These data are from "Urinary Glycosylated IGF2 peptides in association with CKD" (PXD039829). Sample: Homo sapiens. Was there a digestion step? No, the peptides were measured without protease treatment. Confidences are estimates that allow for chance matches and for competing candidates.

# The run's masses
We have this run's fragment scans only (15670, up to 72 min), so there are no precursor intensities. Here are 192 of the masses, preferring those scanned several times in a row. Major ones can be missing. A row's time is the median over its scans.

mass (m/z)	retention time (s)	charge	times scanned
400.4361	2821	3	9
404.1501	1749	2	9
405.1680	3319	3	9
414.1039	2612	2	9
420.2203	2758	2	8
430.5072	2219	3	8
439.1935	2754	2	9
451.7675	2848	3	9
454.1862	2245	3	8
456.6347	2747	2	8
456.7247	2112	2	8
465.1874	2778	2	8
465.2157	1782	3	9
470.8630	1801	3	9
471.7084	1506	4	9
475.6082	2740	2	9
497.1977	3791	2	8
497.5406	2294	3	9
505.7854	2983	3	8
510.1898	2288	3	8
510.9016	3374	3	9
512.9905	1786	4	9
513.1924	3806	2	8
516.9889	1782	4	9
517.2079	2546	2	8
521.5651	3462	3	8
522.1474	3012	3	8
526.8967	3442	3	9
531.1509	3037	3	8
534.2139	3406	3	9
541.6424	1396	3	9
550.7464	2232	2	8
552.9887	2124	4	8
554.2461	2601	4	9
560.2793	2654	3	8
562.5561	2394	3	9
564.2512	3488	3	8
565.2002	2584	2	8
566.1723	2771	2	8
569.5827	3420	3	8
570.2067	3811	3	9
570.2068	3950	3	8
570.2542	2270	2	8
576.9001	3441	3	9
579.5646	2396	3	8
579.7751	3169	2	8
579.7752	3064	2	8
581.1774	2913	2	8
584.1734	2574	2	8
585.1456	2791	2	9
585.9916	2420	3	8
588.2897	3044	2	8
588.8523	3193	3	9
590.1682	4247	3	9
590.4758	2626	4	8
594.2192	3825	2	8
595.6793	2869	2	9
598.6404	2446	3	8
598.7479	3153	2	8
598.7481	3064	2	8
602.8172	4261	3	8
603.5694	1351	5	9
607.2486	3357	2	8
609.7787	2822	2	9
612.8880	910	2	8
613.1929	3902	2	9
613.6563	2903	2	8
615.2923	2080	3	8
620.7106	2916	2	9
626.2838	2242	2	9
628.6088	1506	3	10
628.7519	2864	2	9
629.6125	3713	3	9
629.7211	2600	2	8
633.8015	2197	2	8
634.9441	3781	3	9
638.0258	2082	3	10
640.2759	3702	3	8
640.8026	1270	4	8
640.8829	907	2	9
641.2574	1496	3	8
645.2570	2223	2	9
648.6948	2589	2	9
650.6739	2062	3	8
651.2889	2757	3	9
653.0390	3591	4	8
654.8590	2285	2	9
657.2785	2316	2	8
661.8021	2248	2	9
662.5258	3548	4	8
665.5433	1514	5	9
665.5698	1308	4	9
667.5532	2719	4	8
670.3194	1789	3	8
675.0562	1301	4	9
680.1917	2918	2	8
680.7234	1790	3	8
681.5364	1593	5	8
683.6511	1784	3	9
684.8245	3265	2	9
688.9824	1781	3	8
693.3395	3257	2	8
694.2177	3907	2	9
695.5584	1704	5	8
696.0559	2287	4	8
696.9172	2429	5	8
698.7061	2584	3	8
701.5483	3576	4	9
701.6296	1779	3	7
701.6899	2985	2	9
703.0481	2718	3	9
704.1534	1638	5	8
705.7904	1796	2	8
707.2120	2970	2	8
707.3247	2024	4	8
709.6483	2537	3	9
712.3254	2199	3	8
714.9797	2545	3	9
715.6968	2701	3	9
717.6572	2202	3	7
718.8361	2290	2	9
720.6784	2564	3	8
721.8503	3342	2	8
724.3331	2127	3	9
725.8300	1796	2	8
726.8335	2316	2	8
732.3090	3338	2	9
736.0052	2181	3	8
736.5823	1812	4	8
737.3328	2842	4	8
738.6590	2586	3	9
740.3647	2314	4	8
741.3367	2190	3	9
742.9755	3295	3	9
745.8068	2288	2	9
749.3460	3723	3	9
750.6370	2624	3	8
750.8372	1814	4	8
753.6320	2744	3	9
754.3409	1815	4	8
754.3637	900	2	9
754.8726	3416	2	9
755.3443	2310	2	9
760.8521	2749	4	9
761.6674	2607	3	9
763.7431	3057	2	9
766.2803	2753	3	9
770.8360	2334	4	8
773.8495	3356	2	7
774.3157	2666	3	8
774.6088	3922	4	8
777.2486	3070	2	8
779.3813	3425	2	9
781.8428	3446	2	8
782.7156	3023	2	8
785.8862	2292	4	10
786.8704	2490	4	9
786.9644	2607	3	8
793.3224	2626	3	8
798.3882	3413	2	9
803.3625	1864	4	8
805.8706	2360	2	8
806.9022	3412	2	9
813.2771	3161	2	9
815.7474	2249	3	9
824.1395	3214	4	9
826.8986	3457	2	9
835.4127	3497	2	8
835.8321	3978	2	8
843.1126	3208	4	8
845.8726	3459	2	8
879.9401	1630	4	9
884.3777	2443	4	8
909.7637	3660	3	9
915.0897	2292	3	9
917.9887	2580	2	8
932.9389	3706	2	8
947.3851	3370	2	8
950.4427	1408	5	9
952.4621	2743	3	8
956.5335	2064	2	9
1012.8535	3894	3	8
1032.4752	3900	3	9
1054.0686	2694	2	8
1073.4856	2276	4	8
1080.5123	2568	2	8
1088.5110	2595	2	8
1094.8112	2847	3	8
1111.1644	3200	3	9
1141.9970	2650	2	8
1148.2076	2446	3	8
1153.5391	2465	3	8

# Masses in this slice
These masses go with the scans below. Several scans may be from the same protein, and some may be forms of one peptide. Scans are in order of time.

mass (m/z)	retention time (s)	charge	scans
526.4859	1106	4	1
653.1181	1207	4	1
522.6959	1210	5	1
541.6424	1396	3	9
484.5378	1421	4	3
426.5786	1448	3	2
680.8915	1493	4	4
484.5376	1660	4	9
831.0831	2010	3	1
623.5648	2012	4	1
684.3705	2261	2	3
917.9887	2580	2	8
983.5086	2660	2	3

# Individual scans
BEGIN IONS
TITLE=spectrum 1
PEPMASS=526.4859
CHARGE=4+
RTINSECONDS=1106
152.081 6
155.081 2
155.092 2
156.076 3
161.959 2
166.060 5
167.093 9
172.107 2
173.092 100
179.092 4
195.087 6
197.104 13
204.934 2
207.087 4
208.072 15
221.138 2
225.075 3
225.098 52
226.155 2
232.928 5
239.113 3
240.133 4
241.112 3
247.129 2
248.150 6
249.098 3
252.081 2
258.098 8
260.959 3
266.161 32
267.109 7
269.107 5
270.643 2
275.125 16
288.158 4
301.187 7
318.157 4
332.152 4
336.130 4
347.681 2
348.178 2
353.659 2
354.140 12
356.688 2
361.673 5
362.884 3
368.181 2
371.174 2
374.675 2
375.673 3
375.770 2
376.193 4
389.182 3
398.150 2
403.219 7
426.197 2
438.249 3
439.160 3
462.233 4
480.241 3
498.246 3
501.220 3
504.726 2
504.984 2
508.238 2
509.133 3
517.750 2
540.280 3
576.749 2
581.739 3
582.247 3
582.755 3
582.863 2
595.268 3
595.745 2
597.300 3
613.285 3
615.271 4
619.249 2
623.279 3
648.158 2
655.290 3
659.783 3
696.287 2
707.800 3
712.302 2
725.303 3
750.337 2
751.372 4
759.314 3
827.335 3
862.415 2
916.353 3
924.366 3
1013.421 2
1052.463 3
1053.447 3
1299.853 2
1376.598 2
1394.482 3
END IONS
Sequences that fit:
#1 SHEKMHEGDEGPGHHHKPG	0.99
Protein: Protein S100-A9 (S100A9, P06702)
Peak labels: 155.081 (y2-H2O), 167.093 (internal GH-CO), 173.092 (y2), 195.087 (internal GH), 197.104 (a2), 207.087 (b2-H2O), 225.098 (b2), 226.155 (internal KP), 239.113 (internal HE-CO), 241.112 (internal MH-CO), 247.129 (internal HH-CO), 249.098 (internal HE-H2O), 266.161 (internal HK), 267.109 (internal HE), 269.107 (internal MH), 275.125 (internal HH), 288.158 (y5 2+), 301.187 (y3), 336.130 (b3-H2O), 348.178 (y6-NH3 2+), 354.140 (b3), 356.688 (y6 2+), 375.673 (b6 2+), 398.150 (internal MHE), 403.219 (internal HHK), 438.249 (y4), 439.160 (internal HEGD), 462.233 (y9 2+), 504.726 (y18 4+), 517.750 (y10-H2O 2+), 540.280 (internal HHHK), 581.739 (b10-H2O 2+), 595.268 (b5-H2O), 613.285 (b5), 619.249 (b11 2+), 696.287 (b13 2+), 750.337 (b6)

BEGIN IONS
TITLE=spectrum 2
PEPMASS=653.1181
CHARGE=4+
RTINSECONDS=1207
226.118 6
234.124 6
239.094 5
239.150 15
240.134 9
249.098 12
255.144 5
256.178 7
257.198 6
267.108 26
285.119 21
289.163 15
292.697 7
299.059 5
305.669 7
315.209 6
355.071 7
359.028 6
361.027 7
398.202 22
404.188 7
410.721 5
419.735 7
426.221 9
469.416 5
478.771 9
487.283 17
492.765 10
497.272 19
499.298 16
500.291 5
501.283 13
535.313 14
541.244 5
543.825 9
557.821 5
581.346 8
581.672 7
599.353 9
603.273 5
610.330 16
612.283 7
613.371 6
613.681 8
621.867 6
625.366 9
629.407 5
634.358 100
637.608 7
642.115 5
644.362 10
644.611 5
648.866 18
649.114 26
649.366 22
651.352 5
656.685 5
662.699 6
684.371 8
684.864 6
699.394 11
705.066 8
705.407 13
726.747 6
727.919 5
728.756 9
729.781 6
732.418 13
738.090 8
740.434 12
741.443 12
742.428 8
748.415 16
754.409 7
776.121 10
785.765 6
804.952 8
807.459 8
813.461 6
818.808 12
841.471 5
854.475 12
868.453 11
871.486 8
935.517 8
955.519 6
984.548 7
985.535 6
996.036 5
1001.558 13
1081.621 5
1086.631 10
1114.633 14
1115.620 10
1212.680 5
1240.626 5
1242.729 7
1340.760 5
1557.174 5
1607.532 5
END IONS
Sequences that fit:
#1 VRKDLQNFLKKENKNEKVIEH	0.99
Protein: Protein S100-A9 (S100A9, P06702)
Peak labels: 239.150 (b2-NH3), 240.134 (y4-H2O 2+), 256.178 (b2), 267.108 (y2-H2O), 285.119 (y2), 398.202 (y3), 426.221 (y7-NH3 2+), 492.765 (b8-NH3 2+), 497.272 (y4), 499.298 (b4), 501.283 (b8 2+), 557.821 (b9 2+), 581.346 (b14 3+), 621.867 (b10 2+), 625.366 (y5), 648.866 (prec-NH3 4+), 649.114 (prec-NH3 4+ M+1), 649.366 (prec-NH3 4+ M+2), 684.371 (y11 2+), 705.066 (b17 3+), 705.407 (b17 3+ M+1), 738.090 (b18 3+), 740.434 (b6), 741.443 (b12-H2O 2+), 748.415 (y12 2+), 754.409 (y6), 804.952 (y13 2+), 807.459 (b13 2+), 818.808 (b20 3+), 854.475 (b7), 868.453 (y7), 935.517 (y15 2+), 984.548 (b16-NH3 2+), 1001.558 (b8), 1114.633 (b9), 1242.729 (b10)

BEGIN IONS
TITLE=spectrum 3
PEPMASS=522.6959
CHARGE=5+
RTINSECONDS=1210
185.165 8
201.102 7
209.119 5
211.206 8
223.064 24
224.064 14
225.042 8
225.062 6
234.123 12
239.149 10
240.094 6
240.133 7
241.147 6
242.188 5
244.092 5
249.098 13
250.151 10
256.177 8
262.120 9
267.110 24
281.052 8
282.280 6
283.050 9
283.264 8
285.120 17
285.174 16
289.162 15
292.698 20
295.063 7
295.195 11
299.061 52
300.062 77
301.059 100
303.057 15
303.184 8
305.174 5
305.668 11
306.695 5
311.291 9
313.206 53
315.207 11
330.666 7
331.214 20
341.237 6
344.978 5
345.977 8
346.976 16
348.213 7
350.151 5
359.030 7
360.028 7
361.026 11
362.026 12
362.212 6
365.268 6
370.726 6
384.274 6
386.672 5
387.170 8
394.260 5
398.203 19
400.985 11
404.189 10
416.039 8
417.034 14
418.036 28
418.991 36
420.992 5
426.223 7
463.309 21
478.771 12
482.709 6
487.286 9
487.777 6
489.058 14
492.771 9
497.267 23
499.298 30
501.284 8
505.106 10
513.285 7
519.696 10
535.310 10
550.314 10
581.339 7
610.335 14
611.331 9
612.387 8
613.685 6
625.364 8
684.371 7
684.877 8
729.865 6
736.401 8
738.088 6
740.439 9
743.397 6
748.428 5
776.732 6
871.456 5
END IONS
The same neutral mass as scan 2, at another charge and at about the same time. Shared peaks include scan 2's b14 3+, b18 3+, y2, y3, y4, y5, y11 2+ and y12 2+.
Sequences that fit:
#1 VRKDLQNFLKKENKNEKVIEH	0.99
Protein: Protein S100-A9 (S100A9, P06702)
Peak labels: 239.149 (b2-NH3), 240.133 (y4-H2O 2+), 241.147 (b4-H2O 2+), 250.151 (b4 2+), 256.177 (b2), 267.110 (y2-H2O), 285.120 (y2), 306.695 (b5 2+), 362.212 (b6-NH3 2+), 370.726 (b6 2+), 384.274 (b3), 398.203 (y3), 426.223 (y7-NH3 2+), 492.771 (b8-NH3 2+), 497.267 (y4), 499.298 (b4), 501.284 (b8 2+), 581.339 (b14 3+), 612.387 (b5), 625.364 (y5), 684.371 (y11 2+), 684.877 (y11 2+ M+1), 736.401 (y6-H2O), 738.088 (b18 3+), 740.439 (b6), 748.428 (y12 2+)

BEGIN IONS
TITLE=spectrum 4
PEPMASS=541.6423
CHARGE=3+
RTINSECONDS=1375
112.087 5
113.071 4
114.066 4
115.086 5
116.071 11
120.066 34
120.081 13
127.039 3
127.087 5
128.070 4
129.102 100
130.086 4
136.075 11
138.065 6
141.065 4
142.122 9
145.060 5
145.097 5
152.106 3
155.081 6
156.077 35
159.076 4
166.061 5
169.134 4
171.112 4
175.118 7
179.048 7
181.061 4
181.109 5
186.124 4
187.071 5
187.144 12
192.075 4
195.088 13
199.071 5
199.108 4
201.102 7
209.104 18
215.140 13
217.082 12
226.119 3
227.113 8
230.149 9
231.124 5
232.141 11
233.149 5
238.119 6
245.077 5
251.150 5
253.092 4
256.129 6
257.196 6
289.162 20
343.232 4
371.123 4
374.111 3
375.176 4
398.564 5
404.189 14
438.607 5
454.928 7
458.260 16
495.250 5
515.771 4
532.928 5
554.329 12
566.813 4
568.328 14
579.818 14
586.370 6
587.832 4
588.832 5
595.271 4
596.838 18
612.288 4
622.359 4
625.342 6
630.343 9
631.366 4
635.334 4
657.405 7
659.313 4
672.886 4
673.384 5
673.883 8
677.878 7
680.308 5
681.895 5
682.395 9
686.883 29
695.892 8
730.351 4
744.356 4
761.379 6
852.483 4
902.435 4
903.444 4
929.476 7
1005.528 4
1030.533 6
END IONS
Sequences that fit:
#1 LTKKFSRHHGPTIT	0.99
Protein: Protein AMBP (AMBP, P02760)
Peak labels: 112.087 (R-NH3 immonium), 120.066 (y1), 120.081 (F immonium), 187.144 (a2), 215.140 (b2), 233.149 (y2), 343.232 (b3), 568.328 (b9 2+), 587.832 (b10-H2O 2+), 596.838 (b10 2+), 686.883 (b12-H2O 2+), 695.892 (b12 2+), 1005.528 (y9)

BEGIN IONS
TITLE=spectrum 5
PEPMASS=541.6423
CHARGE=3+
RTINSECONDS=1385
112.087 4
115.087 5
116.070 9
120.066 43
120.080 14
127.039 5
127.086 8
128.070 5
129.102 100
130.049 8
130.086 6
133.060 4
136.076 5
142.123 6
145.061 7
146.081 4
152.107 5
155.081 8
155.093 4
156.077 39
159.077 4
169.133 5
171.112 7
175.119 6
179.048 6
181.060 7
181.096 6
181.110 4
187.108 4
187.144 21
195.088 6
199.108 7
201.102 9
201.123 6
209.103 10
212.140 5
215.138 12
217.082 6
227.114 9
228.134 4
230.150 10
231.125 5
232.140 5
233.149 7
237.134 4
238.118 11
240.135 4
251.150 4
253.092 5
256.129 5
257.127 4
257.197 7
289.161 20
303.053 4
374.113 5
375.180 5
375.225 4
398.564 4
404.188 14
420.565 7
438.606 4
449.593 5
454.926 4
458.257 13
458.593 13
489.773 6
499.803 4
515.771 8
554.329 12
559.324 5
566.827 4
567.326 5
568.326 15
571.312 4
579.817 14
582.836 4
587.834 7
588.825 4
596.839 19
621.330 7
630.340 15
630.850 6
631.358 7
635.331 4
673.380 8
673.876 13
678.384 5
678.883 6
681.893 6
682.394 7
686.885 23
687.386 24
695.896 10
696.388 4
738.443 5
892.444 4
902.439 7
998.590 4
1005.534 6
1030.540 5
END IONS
The same precursor as scan 4 and at about the same time. Recurring here: scan 4's b2, b9 2+, b10 2+, b12 2+, y1, y2 and y9.
Sequences that fit:
#1 LTKKFSRHHGPTIT	0.99
Protein: Protein AMBP (AMBP, P02760)
Peak labels: 112.087 (R-NH3 immonium), 120.066 (y1), 120.080 (F immonium), 187.144 (a2), 215.138 (b2), 233.149 (y2), 238.118 (internal GPT-H2O), 256.129 (internal GPT), 499.803 (b8 2+), 559.324 (b9-H2O 2+), 568.326 (b9 2+), 587.834 (b10-H2O 2+), 596.839 (b10 2+), 686.885 (b12-H2O 2+), 687.386 (b12-NH3 2+), 695.896 (b12 2+), 696.388 (y12-NH3 2+), 998.590 (b8), 1005.534 (y9)

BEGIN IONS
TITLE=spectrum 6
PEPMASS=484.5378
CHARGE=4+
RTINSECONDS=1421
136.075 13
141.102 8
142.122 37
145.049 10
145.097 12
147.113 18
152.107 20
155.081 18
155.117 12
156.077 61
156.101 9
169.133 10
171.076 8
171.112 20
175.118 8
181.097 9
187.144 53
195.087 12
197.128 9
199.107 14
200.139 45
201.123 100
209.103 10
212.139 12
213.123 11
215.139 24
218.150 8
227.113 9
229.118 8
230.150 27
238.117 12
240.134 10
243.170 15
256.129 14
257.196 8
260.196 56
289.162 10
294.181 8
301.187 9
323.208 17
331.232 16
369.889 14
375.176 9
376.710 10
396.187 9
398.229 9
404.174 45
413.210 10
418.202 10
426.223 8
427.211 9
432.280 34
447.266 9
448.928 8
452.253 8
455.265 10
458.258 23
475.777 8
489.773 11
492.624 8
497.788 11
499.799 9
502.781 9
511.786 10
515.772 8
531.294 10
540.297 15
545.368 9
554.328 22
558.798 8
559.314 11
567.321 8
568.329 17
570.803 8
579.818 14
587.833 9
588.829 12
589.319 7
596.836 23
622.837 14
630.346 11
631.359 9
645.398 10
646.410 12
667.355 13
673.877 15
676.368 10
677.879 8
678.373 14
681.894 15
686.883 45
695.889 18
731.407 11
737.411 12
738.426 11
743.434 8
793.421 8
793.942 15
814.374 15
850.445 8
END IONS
Relative to scan 4, the neutral mass is about 312.22 Da heavier. The peaks in common include that scan's b2, b9 2+, b10 2+ and b12 2+. Moved by the same mass: that scan's y1 to 432.280 (y4 here), y2 to 545.368 (y5 here).
Sequences that fit:
#1 LTKKFSRHHGPTITAKL	0.99
Protein: Protein AMBP (AMBP, P02760)
Peak labels: 187.144 (a2), 197.128 (b2-H2O), 215.139 (b2), 238.117 (internal GPT-H2O), 243.170 (y2-NH3), 256.129 (internal GPT), 260.196 (y2), 301.187 (b5-NH3 2+), 331.232 (y3), 398.229 (b10 3+), 432.280 (y4), 499.799 (b8 2+), 545.368 (y5), 559.314 (b15 3+), 568.329 (b9 2+), 587.833 (b10-H2O 2+), 596.836 (b10 2+), 646.410 (y6), 686.883 (b12-H2O 2+), 695.889 (b12 2+), 743.434 (b13-H2O 2+), 793.942 (b14-H2O 2+)

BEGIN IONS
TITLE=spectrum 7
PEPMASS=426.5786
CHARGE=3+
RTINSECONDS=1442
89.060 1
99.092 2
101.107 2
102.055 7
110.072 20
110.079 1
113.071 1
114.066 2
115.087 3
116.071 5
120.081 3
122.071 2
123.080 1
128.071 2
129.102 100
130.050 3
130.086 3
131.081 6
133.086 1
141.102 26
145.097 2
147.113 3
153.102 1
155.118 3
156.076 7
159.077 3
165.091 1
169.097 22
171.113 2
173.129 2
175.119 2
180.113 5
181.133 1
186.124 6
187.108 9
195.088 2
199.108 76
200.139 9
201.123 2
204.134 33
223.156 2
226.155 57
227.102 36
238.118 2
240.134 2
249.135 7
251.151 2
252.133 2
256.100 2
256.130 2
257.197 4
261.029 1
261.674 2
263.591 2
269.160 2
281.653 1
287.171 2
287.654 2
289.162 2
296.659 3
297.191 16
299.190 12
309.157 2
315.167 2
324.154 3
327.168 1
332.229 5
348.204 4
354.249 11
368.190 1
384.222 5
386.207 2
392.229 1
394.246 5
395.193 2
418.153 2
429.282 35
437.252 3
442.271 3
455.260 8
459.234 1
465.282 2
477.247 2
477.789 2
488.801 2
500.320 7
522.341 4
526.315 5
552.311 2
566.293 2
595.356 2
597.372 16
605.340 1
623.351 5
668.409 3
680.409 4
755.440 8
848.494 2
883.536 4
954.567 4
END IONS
Sequences that fit:
#1 PEPAKSAPAPKKG	0.99
Protein: Histone H2B type 1-J (H2BC11, P06899) (or a close relative)
Peak labels: 101.107 (K immonium), 102.055 (E immonium), 186.124 (y2-H2O), 187.108 (y2-NH3), 199.108 (a2), 204.134 (y2), 227.102 (b2), 238.118 (internal SAP-H2O), 240.134 (internal APA), 256.130 (internal SAP), 269.160 (internal AKS-H2O), 287.171 (internal AKS), 296.659 (b6-H2O 2+), 297.191 (internal PAK), 299.190 (y6 2+), 324.154 (b3), 327.168 (internal SAPA), 332.229 (y3), 354.249 (internal PKK), 384.222 (internal PAKS), 394.246 (internal PAPK), 395.193 (b4), 429.282 (y4), 442.271 (y9 2+), 455.260 (internal PAKSA), 477.789 (y10 2+), 500.320 (y5), 522.341 (internal PAPKK), 526.315 (y11 2+), 552.311 (internal PAKSAP), 597.372 (y6), 668.409 (y7), 755.440 (y8), 883.536 (y9), 954.567 (y10)

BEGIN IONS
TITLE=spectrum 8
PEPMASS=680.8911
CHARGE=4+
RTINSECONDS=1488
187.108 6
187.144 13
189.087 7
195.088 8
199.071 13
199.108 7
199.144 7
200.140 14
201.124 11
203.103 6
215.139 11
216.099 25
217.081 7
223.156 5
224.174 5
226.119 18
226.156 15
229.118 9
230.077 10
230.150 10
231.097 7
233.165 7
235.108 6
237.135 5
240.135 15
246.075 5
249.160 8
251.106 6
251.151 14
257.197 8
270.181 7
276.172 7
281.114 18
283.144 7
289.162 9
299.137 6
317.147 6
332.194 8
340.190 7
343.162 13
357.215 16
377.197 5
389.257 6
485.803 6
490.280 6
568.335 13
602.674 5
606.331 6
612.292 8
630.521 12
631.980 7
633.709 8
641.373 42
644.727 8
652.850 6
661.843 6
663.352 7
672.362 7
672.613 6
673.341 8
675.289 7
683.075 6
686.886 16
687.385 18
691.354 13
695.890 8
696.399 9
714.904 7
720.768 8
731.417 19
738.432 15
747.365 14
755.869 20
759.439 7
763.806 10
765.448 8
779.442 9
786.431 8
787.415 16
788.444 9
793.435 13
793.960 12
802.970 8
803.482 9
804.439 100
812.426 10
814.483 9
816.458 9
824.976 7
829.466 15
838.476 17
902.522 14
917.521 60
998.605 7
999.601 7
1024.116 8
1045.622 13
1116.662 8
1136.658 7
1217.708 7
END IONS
Compared with scan 6, this peptide measures about 785.41 Da heavier. Recurring here: scan 6's b2, b9 2+ and b12 2+. Moved by the same mass: that scan's y2 to 1045.622 (y9 here), y3 to 1116.662 (y10 here), y4 to 1217.708 (y11 here).
Sequences that fit:
#1 LTKKFSRHHGPTITAKLYGRAPQL	0.99
Protein: Protein AMBP (AMBP, P02760)
Peak labels: 187.144 (a2), 215.139 (b2), 340.190 (y3-NH3), 357.215 (y3), 377.197 (internal YGR), 490.280 (internal LYGR), 568.335 (b9 2+), 641.373 (y6), 686.886 (b12-H2O 2+), 687.385 (b12-NH3 2+), 695.890 (b12 2+), 787.415 (y7-NH3), 793.435 (y21 3+), 793.960 (b14-H2O 2+), 802.970 (b14 2+), 804.439 (y7), 829.466 (b15-H2O 2+), 838.476 (b15 2+), 902.522 (b16 2+), 917.521 (y8), 998.605 (b8), 999.601 (b8 M+1), 1045.622 (y9), 1116.662 (y10), 1217.708 (y11)

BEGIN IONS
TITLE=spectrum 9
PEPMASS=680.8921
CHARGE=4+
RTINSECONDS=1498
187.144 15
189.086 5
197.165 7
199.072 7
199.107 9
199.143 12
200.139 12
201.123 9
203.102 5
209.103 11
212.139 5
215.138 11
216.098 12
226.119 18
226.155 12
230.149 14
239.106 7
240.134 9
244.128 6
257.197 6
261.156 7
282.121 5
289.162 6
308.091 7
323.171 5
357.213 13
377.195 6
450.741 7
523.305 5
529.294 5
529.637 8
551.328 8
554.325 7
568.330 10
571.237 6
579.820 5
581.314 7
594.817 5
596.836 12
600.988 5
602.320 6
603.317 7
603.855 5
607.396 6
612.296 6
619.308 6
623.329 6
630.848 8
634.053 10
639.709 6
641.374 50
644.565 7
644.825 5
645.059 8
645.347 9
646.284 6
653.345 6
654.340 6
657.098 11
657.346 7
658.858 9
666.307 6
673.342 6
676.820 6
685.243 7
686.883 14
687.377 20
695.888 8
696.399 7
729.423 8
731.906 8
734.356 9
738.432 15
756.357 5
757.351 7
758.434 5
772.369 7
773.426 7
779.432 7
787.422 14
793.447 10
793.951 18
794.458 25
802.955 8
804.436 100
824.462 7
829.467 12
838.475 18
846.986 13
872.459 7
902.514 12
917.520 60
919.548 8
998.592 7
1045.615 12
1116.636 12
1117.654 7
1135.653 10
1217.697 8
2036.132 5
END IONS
The same precursor as scan 8 and at about the same time. The peaks in common include that scan's b15 2+, b16 2+, y3, y6, y7, y8, y9 and y11.
Sequences that fit:
#1 LTKKFSRHHGPTITAKLYGRAPQL	0.99
Protein: Protein AMBP (AMBP, P02760)
Peak labels: 187.144 (a2), 199.107 (internal PT), 200.139 (internal AK), 212.139 (internal TK-H2O), 215.138 (b2), 226.119 (internal PQ), 230.149 (internal TK), 257.197 (internal KK), 357.213 (y3), 377.195 (internal YGR), 523.305 (y9 2+), 568.330 (b9 2+), 596.836 (b10 2+), 639.709 (b17 3+), 641.374 (y6), 686.883 (b12-H2O 2+), 687.377 (b12-NH3 2+), 695.888 (b12 2+), 787.422 (y7-NH3), 793.447 (y15 2+), 793.951 (b14-H2O 2+), 794.458 (b14-H2O 2+ M+1), 802.955 (b14 2+), 804.436 (y7), 829.467 (b15-H2O 2+), 838.475 (b15 2+), 902.514 (b16 2+), 917.520 (y8), 998.592 (b8), 1045.615 (y9), 1116.636 (y10), 1117.654 (b9-H2O), 1135.653 (b9), 1217.697 (y11)

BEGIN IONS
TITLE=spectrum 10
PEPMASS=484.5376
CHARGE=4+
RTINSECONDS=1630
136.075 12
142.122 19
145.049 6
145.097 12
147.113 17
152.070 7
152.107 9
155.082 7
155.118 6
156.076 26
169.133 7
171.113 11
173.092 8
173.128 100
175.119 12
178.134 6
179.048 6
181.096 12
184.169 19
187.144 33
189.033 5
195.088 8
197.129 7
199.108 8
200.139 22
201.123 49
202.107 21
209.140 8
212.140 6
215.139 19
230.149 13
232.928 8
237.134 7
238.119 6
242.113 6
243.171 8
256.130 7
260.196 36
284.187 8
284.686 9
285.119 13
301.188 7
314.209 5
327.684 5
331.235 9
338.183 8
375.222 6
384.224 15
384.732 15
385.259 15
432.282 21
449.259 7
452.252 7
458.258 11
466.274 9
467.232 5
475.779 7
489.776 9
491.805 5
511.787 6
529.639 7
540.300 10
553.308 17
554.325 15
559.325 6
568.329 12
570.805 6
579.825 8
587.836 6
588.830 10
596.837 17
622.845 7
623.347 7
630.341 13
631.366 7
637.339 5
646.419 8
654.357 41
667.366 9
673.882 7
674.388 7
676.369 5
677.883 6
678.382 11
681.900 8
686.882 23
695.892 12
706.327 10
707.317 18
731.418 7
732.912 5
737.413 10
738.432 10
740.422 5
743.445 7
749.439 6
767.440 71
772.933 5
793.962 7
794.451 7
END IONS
The same precursor as scan 6, but 3 min later. Recurring here: that scan's b9 2+, b10 2+, b12 2+, b15 3+, y2, y3, y4 and y6.
Sequences that fit:
#1 LTKKFSRHHGPTITAKL	0.99
Protein: Protein AMBP (AMBP, P02760)
Peak labels: 187.144 (a2), 197.129 (b2-H2O), 215.139 (b2), 238.119 (internal GPT-H2O), 243.171 (y2-NH3), 256.130 (internal GPT), 260.196 (y2), 301.188 (b5-NH3 2+), 314.209 (y3-NH3), 331.235 (y3), 432.282 (y4), 559.325 (b15 3+), 568.329 (b9 2+), 587.836 (b10-H2O 2+), 596.837 (b10 2+), 646.419 (y6), 686.882 (b12-H2O 2+), 695.892 (b12 2+), 732.912 (y13 2+), 793.962 (b14-H2O 2+), 794.451 (b14-NH3 2+)

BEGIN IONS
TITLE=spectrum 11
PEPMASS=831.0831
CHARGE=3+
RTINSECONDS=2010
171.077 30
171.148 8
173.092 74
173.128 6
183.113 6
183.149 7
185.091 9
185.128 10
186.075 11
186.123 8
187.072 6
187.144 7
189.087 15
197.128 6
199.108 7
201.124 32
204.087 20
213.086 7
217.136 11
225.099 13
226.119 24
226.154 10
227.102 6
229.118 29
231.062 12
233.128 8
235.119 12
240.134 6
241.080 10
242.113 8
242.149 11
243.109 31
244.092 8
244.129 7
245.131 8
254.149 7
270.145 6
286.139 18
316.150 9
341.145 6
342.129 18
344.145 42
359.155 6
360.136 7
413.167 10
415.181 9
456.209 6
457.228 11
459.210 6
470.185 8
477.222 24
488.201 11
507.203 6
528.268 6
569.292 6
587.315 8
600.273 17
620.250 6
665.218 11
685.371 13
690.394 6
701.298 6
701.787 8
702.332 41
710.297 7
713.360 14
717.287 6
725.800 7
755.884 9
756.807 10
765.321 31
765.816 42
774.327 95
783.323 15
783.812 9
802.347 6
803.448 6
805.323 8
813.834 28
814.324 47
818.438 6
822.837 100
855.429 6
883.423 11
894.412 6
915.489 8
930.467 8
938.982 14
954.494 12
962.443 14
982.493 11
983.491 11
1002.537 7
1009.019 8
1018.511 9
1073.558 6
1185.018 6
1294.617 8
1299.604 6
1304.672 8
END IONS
Sequences that fit:
#1 DDILASPPRLPEPQPYPGAPHHS	0.90
Protein: Collagen alpha-1(XVIII) chain (COL18A1, P39060)
Peak labels: 225.099 (y2-H2O), 231.062 (b2), 243.109 (y2), 316.150 (a3), 344.145 (b3), 457.228 (b4), 459.210 (y4-H2O), 477.222 (y4), 528.268 (b5), 702.332 (y7), 930.467 (y17-NH3 2+), 938.982 (y17 2+), 962.443 (y9), 982.493 (y18 2+), 1009.019 (y19-H2O 2+), 1304.672 (b12)

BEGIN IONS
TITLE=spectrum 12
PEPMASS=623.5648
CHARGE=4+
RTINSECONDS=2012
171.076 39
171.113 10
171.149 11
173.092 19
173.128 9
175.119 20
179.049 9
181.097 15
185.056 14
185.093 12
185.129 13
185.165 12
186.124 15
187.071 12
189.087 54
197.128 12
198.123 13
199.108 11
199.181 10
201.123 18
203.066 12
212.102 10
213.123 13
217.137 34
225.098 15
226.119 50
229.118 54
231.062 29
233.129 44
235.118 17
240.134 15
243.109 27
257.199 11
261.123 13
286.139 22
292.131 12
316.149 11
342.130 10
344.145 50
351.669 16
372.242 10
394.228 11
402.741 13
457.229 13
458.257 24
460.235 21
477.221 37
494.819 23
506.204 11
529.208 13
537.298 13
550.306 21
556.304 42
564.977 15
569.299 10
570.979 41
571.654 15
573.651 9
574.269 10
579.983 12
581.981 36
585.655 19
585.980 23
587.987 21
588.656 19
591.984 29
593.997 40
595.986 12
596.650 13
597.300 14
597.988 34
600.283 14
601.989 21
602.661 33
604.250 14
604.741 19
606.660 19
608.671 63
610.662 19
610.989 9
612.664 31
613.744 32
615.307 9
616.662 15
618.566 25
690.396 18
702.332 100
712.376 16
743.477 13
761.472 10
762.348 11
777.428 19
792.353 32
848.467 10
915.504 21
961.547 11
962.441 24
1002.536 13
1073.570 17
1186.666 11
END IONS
Same neutral mass as scan 11, in a different charge state and at about the same time. Recurring here: that scan's b2, b3, b4, y2, y4, y7 and y9.
Sequences that fit:
#1 DDILASPPRLPEPQPYPGAPHHS	0.90
Protein: Collagen alpha-1(XVIII) chain (COL18A1, P39060)
Peak labels: 203.066 (a2), 225.098 (y2-H2O), 231.062 (b2), 243.109 (y2), 316.149 (a3), 344.145 (b3), 351.669 (y7 2+), 457.229 (b4), 477.221 (y4), 702.332 (y7), 962.441 (y9)

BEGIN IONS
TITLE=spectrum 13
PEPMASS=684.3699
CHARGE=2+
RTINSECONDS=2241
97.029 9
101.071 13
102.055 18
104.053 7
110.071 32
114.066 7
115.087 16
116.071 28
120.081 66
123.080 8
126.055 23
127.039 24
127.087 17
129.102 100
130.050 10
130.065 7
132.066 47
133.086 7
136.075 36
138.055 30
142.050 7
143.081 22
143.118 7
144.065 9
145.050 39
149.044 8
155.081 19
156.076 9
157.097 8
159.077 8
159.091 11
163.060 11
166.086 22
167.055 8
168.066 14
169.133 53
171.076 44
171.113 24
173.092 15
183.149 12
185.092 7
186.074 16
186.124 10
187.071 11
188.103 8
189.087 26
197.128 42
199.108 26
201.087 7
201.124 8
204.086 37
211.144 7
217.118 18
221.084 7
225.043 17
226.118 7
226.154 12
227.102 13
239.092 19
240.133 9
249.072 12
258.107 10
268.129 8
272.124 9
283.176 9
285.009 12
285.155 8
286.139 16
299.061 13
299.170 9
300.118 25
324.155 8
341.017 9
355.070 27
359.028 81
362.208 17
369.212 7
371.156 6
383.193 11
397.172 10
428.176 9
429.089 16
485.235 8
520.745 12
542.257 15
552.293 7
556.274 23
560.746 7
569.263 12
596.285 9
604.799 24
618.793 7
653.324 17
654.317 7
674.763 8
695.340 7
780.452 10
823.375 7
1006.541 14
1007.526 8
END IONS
Sequences that fit:
#1 TPLGPKWPEPVF	0.90
Protein: Mannan-binding lectin serine protease 2 (MASP2, O00187)
Peak labels: 102.055 (E immonium), 120.081 (F immonium), 159.091 (W immonium), 166.086 (y1), 171.113 (a2), 199.108 (b2), 362.208 (y3), 369.212 (b4), 552.293 (b10 2+), 780.452 (b7), 1006.541 (b9)

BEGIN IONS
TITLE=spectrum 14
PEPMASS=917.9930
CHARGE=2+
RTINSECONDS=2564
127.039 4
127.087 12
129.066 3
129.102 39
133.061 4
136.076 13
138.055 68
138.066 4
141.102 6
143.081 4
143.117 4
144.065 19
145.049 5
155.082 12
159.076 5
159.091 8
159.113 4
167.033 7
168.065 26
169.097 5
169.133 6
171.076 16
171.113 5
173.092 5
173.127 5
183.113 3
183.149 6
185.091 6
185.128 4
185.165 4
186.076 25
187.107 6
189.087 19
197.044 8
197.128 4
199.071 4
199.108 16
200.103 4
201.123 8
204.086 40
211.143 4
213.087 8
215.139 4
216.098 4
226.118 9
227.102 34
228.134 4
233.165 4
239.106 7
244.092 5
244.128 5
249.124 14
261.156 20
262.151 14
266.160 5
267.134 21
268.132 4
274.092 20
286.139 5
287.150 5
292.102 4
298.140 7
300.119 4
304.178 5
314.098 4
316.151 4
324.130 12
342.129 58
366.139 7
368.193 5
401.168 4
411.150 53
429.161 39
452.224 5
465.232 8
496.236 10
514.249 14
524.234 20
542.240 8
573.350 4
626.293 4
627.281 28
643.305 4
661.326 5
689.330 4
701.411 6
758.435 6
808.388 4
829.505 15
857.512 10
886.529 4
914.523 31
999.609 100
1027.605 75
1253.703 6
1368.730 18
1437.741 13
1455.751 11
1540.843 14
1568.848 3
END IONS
Sequences that fit:
#1 FRVVAQGVGIPEDSIFT	0.99
Protein: Protein AMBP (AMBP, P02760)
Peak labels: 249.124 (y2-H2O), 267.134 (y2), 287.150 (b2-NH3), 304.178 (b2), 573.350 (b5), 701.411 (b6), 758.435 (b7), 886.529 (a9), 914.523 (b9), 999.609 (a10), 1027.605 (b10), 1253.703 (b12), 1368.730 (b13), 1437.741 (b14-H2O), 1455.751 (b14), 1540.843 (a15), 1568.848 (b15)

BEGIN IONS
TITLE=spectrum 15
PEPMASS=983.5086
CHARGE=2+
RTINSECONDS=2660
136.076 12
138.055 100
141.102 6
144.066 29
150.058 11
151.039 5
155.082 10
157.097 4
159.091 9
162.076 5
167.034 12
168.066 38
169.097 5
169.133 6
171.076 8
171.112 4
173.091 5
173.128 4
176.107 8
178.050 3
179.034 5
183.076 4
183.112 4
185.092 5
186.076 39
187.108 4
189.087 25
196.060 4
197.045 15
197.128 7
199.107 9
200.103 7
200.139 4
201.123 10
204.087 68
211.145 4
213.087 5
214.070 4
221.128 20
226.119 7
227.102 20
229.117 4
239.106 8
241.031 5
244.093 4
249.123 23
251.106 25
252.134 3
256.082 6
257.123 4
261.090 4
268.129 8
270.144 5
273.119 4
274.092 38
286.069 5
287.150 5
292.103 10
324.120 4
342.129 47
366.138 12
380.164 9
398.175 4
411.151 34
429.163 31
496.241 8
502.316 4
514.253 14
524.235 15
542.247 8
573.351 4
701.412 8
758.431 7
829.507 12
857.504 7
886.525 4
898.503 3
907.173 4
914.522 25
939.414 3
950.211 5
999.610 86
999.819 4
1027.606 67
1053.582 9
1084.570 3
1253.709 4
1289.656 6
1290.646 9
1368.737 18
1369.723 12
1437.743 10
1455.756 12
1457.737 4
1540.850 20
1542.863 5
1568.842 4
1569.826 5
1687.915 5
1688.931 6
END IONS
Compared with scan 14, this peptide measures about 131.03 Da heavier. Recurring here: that scan's b6, b7, b9, b10, b12, b13, b14 and b15. Shifted by that mass: that scan's y2 to 398.175 (y3 here).
Sequences that fit:
#1 FRVVAQGVGIPEDSIFTM	0.99
Protein: Protein AMBP (AMBP, P02760)
Peak labels: 150.058 (y1), 251.106 (y2), 287.150 (b2-NH3), 380.164 (y3-H2O), 398.175 (y3), 502.316 (b4), 573.351 (b5), 701.412 (b6), 758.431 (b7), 829.507 (a8), 857.504 (b8), 886.525 (a9), 914.522 (b9), 939.414 (y8), 999.610 (a10), 1027.606 (b10), 1253.709 (b12), 1368.737 (b13), 1437.743 (b14-H2O), 1455.756 (b14), 1540.850 (a15), 1568.842 (b15)

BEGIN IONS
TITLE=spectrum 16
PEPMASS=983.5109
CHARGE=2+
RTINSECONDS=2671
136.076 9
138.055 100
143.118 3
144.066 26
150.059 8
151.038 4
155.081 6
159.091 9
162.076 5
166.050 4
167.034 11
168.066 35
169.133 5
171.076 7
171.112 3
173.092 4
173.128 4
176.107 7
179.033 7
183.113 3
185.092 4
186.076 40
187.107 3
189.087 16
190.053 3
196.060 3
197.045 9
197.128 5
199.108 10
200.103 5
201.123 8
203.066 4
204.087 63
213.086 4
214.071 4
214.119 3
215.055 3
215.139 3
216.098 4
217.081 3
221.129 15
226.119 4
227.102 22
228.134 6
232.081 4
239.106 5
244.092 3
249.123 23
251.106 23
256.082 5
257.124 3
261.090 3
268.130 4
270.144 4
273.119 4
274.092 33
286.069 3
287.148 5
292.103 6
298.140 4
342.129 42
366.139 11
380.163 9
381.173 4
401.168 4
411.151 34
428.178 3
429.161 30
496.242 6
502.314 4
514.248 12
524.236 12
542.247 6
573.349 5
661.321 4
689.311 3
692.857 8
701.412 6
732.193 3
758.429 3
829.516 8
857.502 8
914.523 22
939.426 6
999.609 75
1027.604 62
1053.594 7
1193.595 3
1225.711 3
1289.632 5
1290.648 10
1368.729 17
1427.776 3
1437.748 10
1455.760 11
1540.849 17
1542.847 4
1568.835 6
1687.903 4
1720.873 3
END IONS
Same precursor as scan 15 and at about the same time. Shared peaks include that scan's b9, b10, b13, b14, b15, y1, y2 and y8.
Sequences that fit:
#1 FRVVAQGVGIPEDSIFTM	0.99
Protein: Protein AMBP (AMBP, P02760)
Peak labels: 150.059 (y1), 251.106 (y2), 287.148 (b2-NH3), 380.163 (y3-H2O), 502.314 (b4), 573.349 (b5), 701.412 (b6), 758.429 (b7), 857.502 (b8), 914.523 (b9), 939.426 (y8), 999.609 (a10), 1027.604 (b10), 1368.729 (b13), 1437.748 (b14-H2O), 1455.760 (b14), 1540.849 (a15), 1568.835 (b15)

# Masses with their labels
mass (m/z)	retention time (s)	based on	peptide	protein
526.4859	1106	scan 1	SHEKMHEGDEGPGHHHKPG	S100A9
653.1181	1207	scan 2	VRKDLQNFLKKENKNEKVIEH	S100A9
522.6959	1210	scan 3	VRKDLQNFLKKENKNEKVIEH	S100A9
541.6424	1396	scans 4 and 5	LTKKFSRHHGPTIT	AMBP
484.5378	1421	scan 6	LTKKFSRHHGPTITAKL	AMBP
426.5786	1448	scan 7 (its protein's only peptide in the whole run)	PEPAKSAPAPKKG	H2BC11 (or a close relative) (rests on one peptide)
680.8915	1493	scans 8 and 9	LTKKFSRHHGPTITAKLYGRAPQL	AMBP
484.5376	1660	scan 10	LTKKFSRHHGPTITAKL	AMBP
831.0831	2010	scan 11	DDILASPPRLPEPQPYPGAPHHS	COL18A1
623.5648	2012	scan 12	DDILASPPRLPEPQPYPGAPHHS	COL18A1
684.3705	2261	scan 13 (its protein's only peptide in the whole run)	TPLGPKWPEPVF	MASP2 (rests on one peptide)
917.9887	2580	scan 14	FRVVAQGVGIPEDSIFT	AMBP
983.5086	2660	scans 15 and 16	FRVVAQGVGIPEDSIFTM	AMBP

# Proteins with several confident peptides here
- Scans 1, 2 and 3: 2 peptides of Protein S100-A9 (S100A9, P06702). These scans cover residues 41-61 and 90-108 of its 114 residues.
- Scans 4, 5, 6, 8, 9, 10, 14, 15 and 16: 5 peptides of Protein AMBP (AMBP, P02760). These scans cover residues 134-157 and 165-182 of its 352 residues.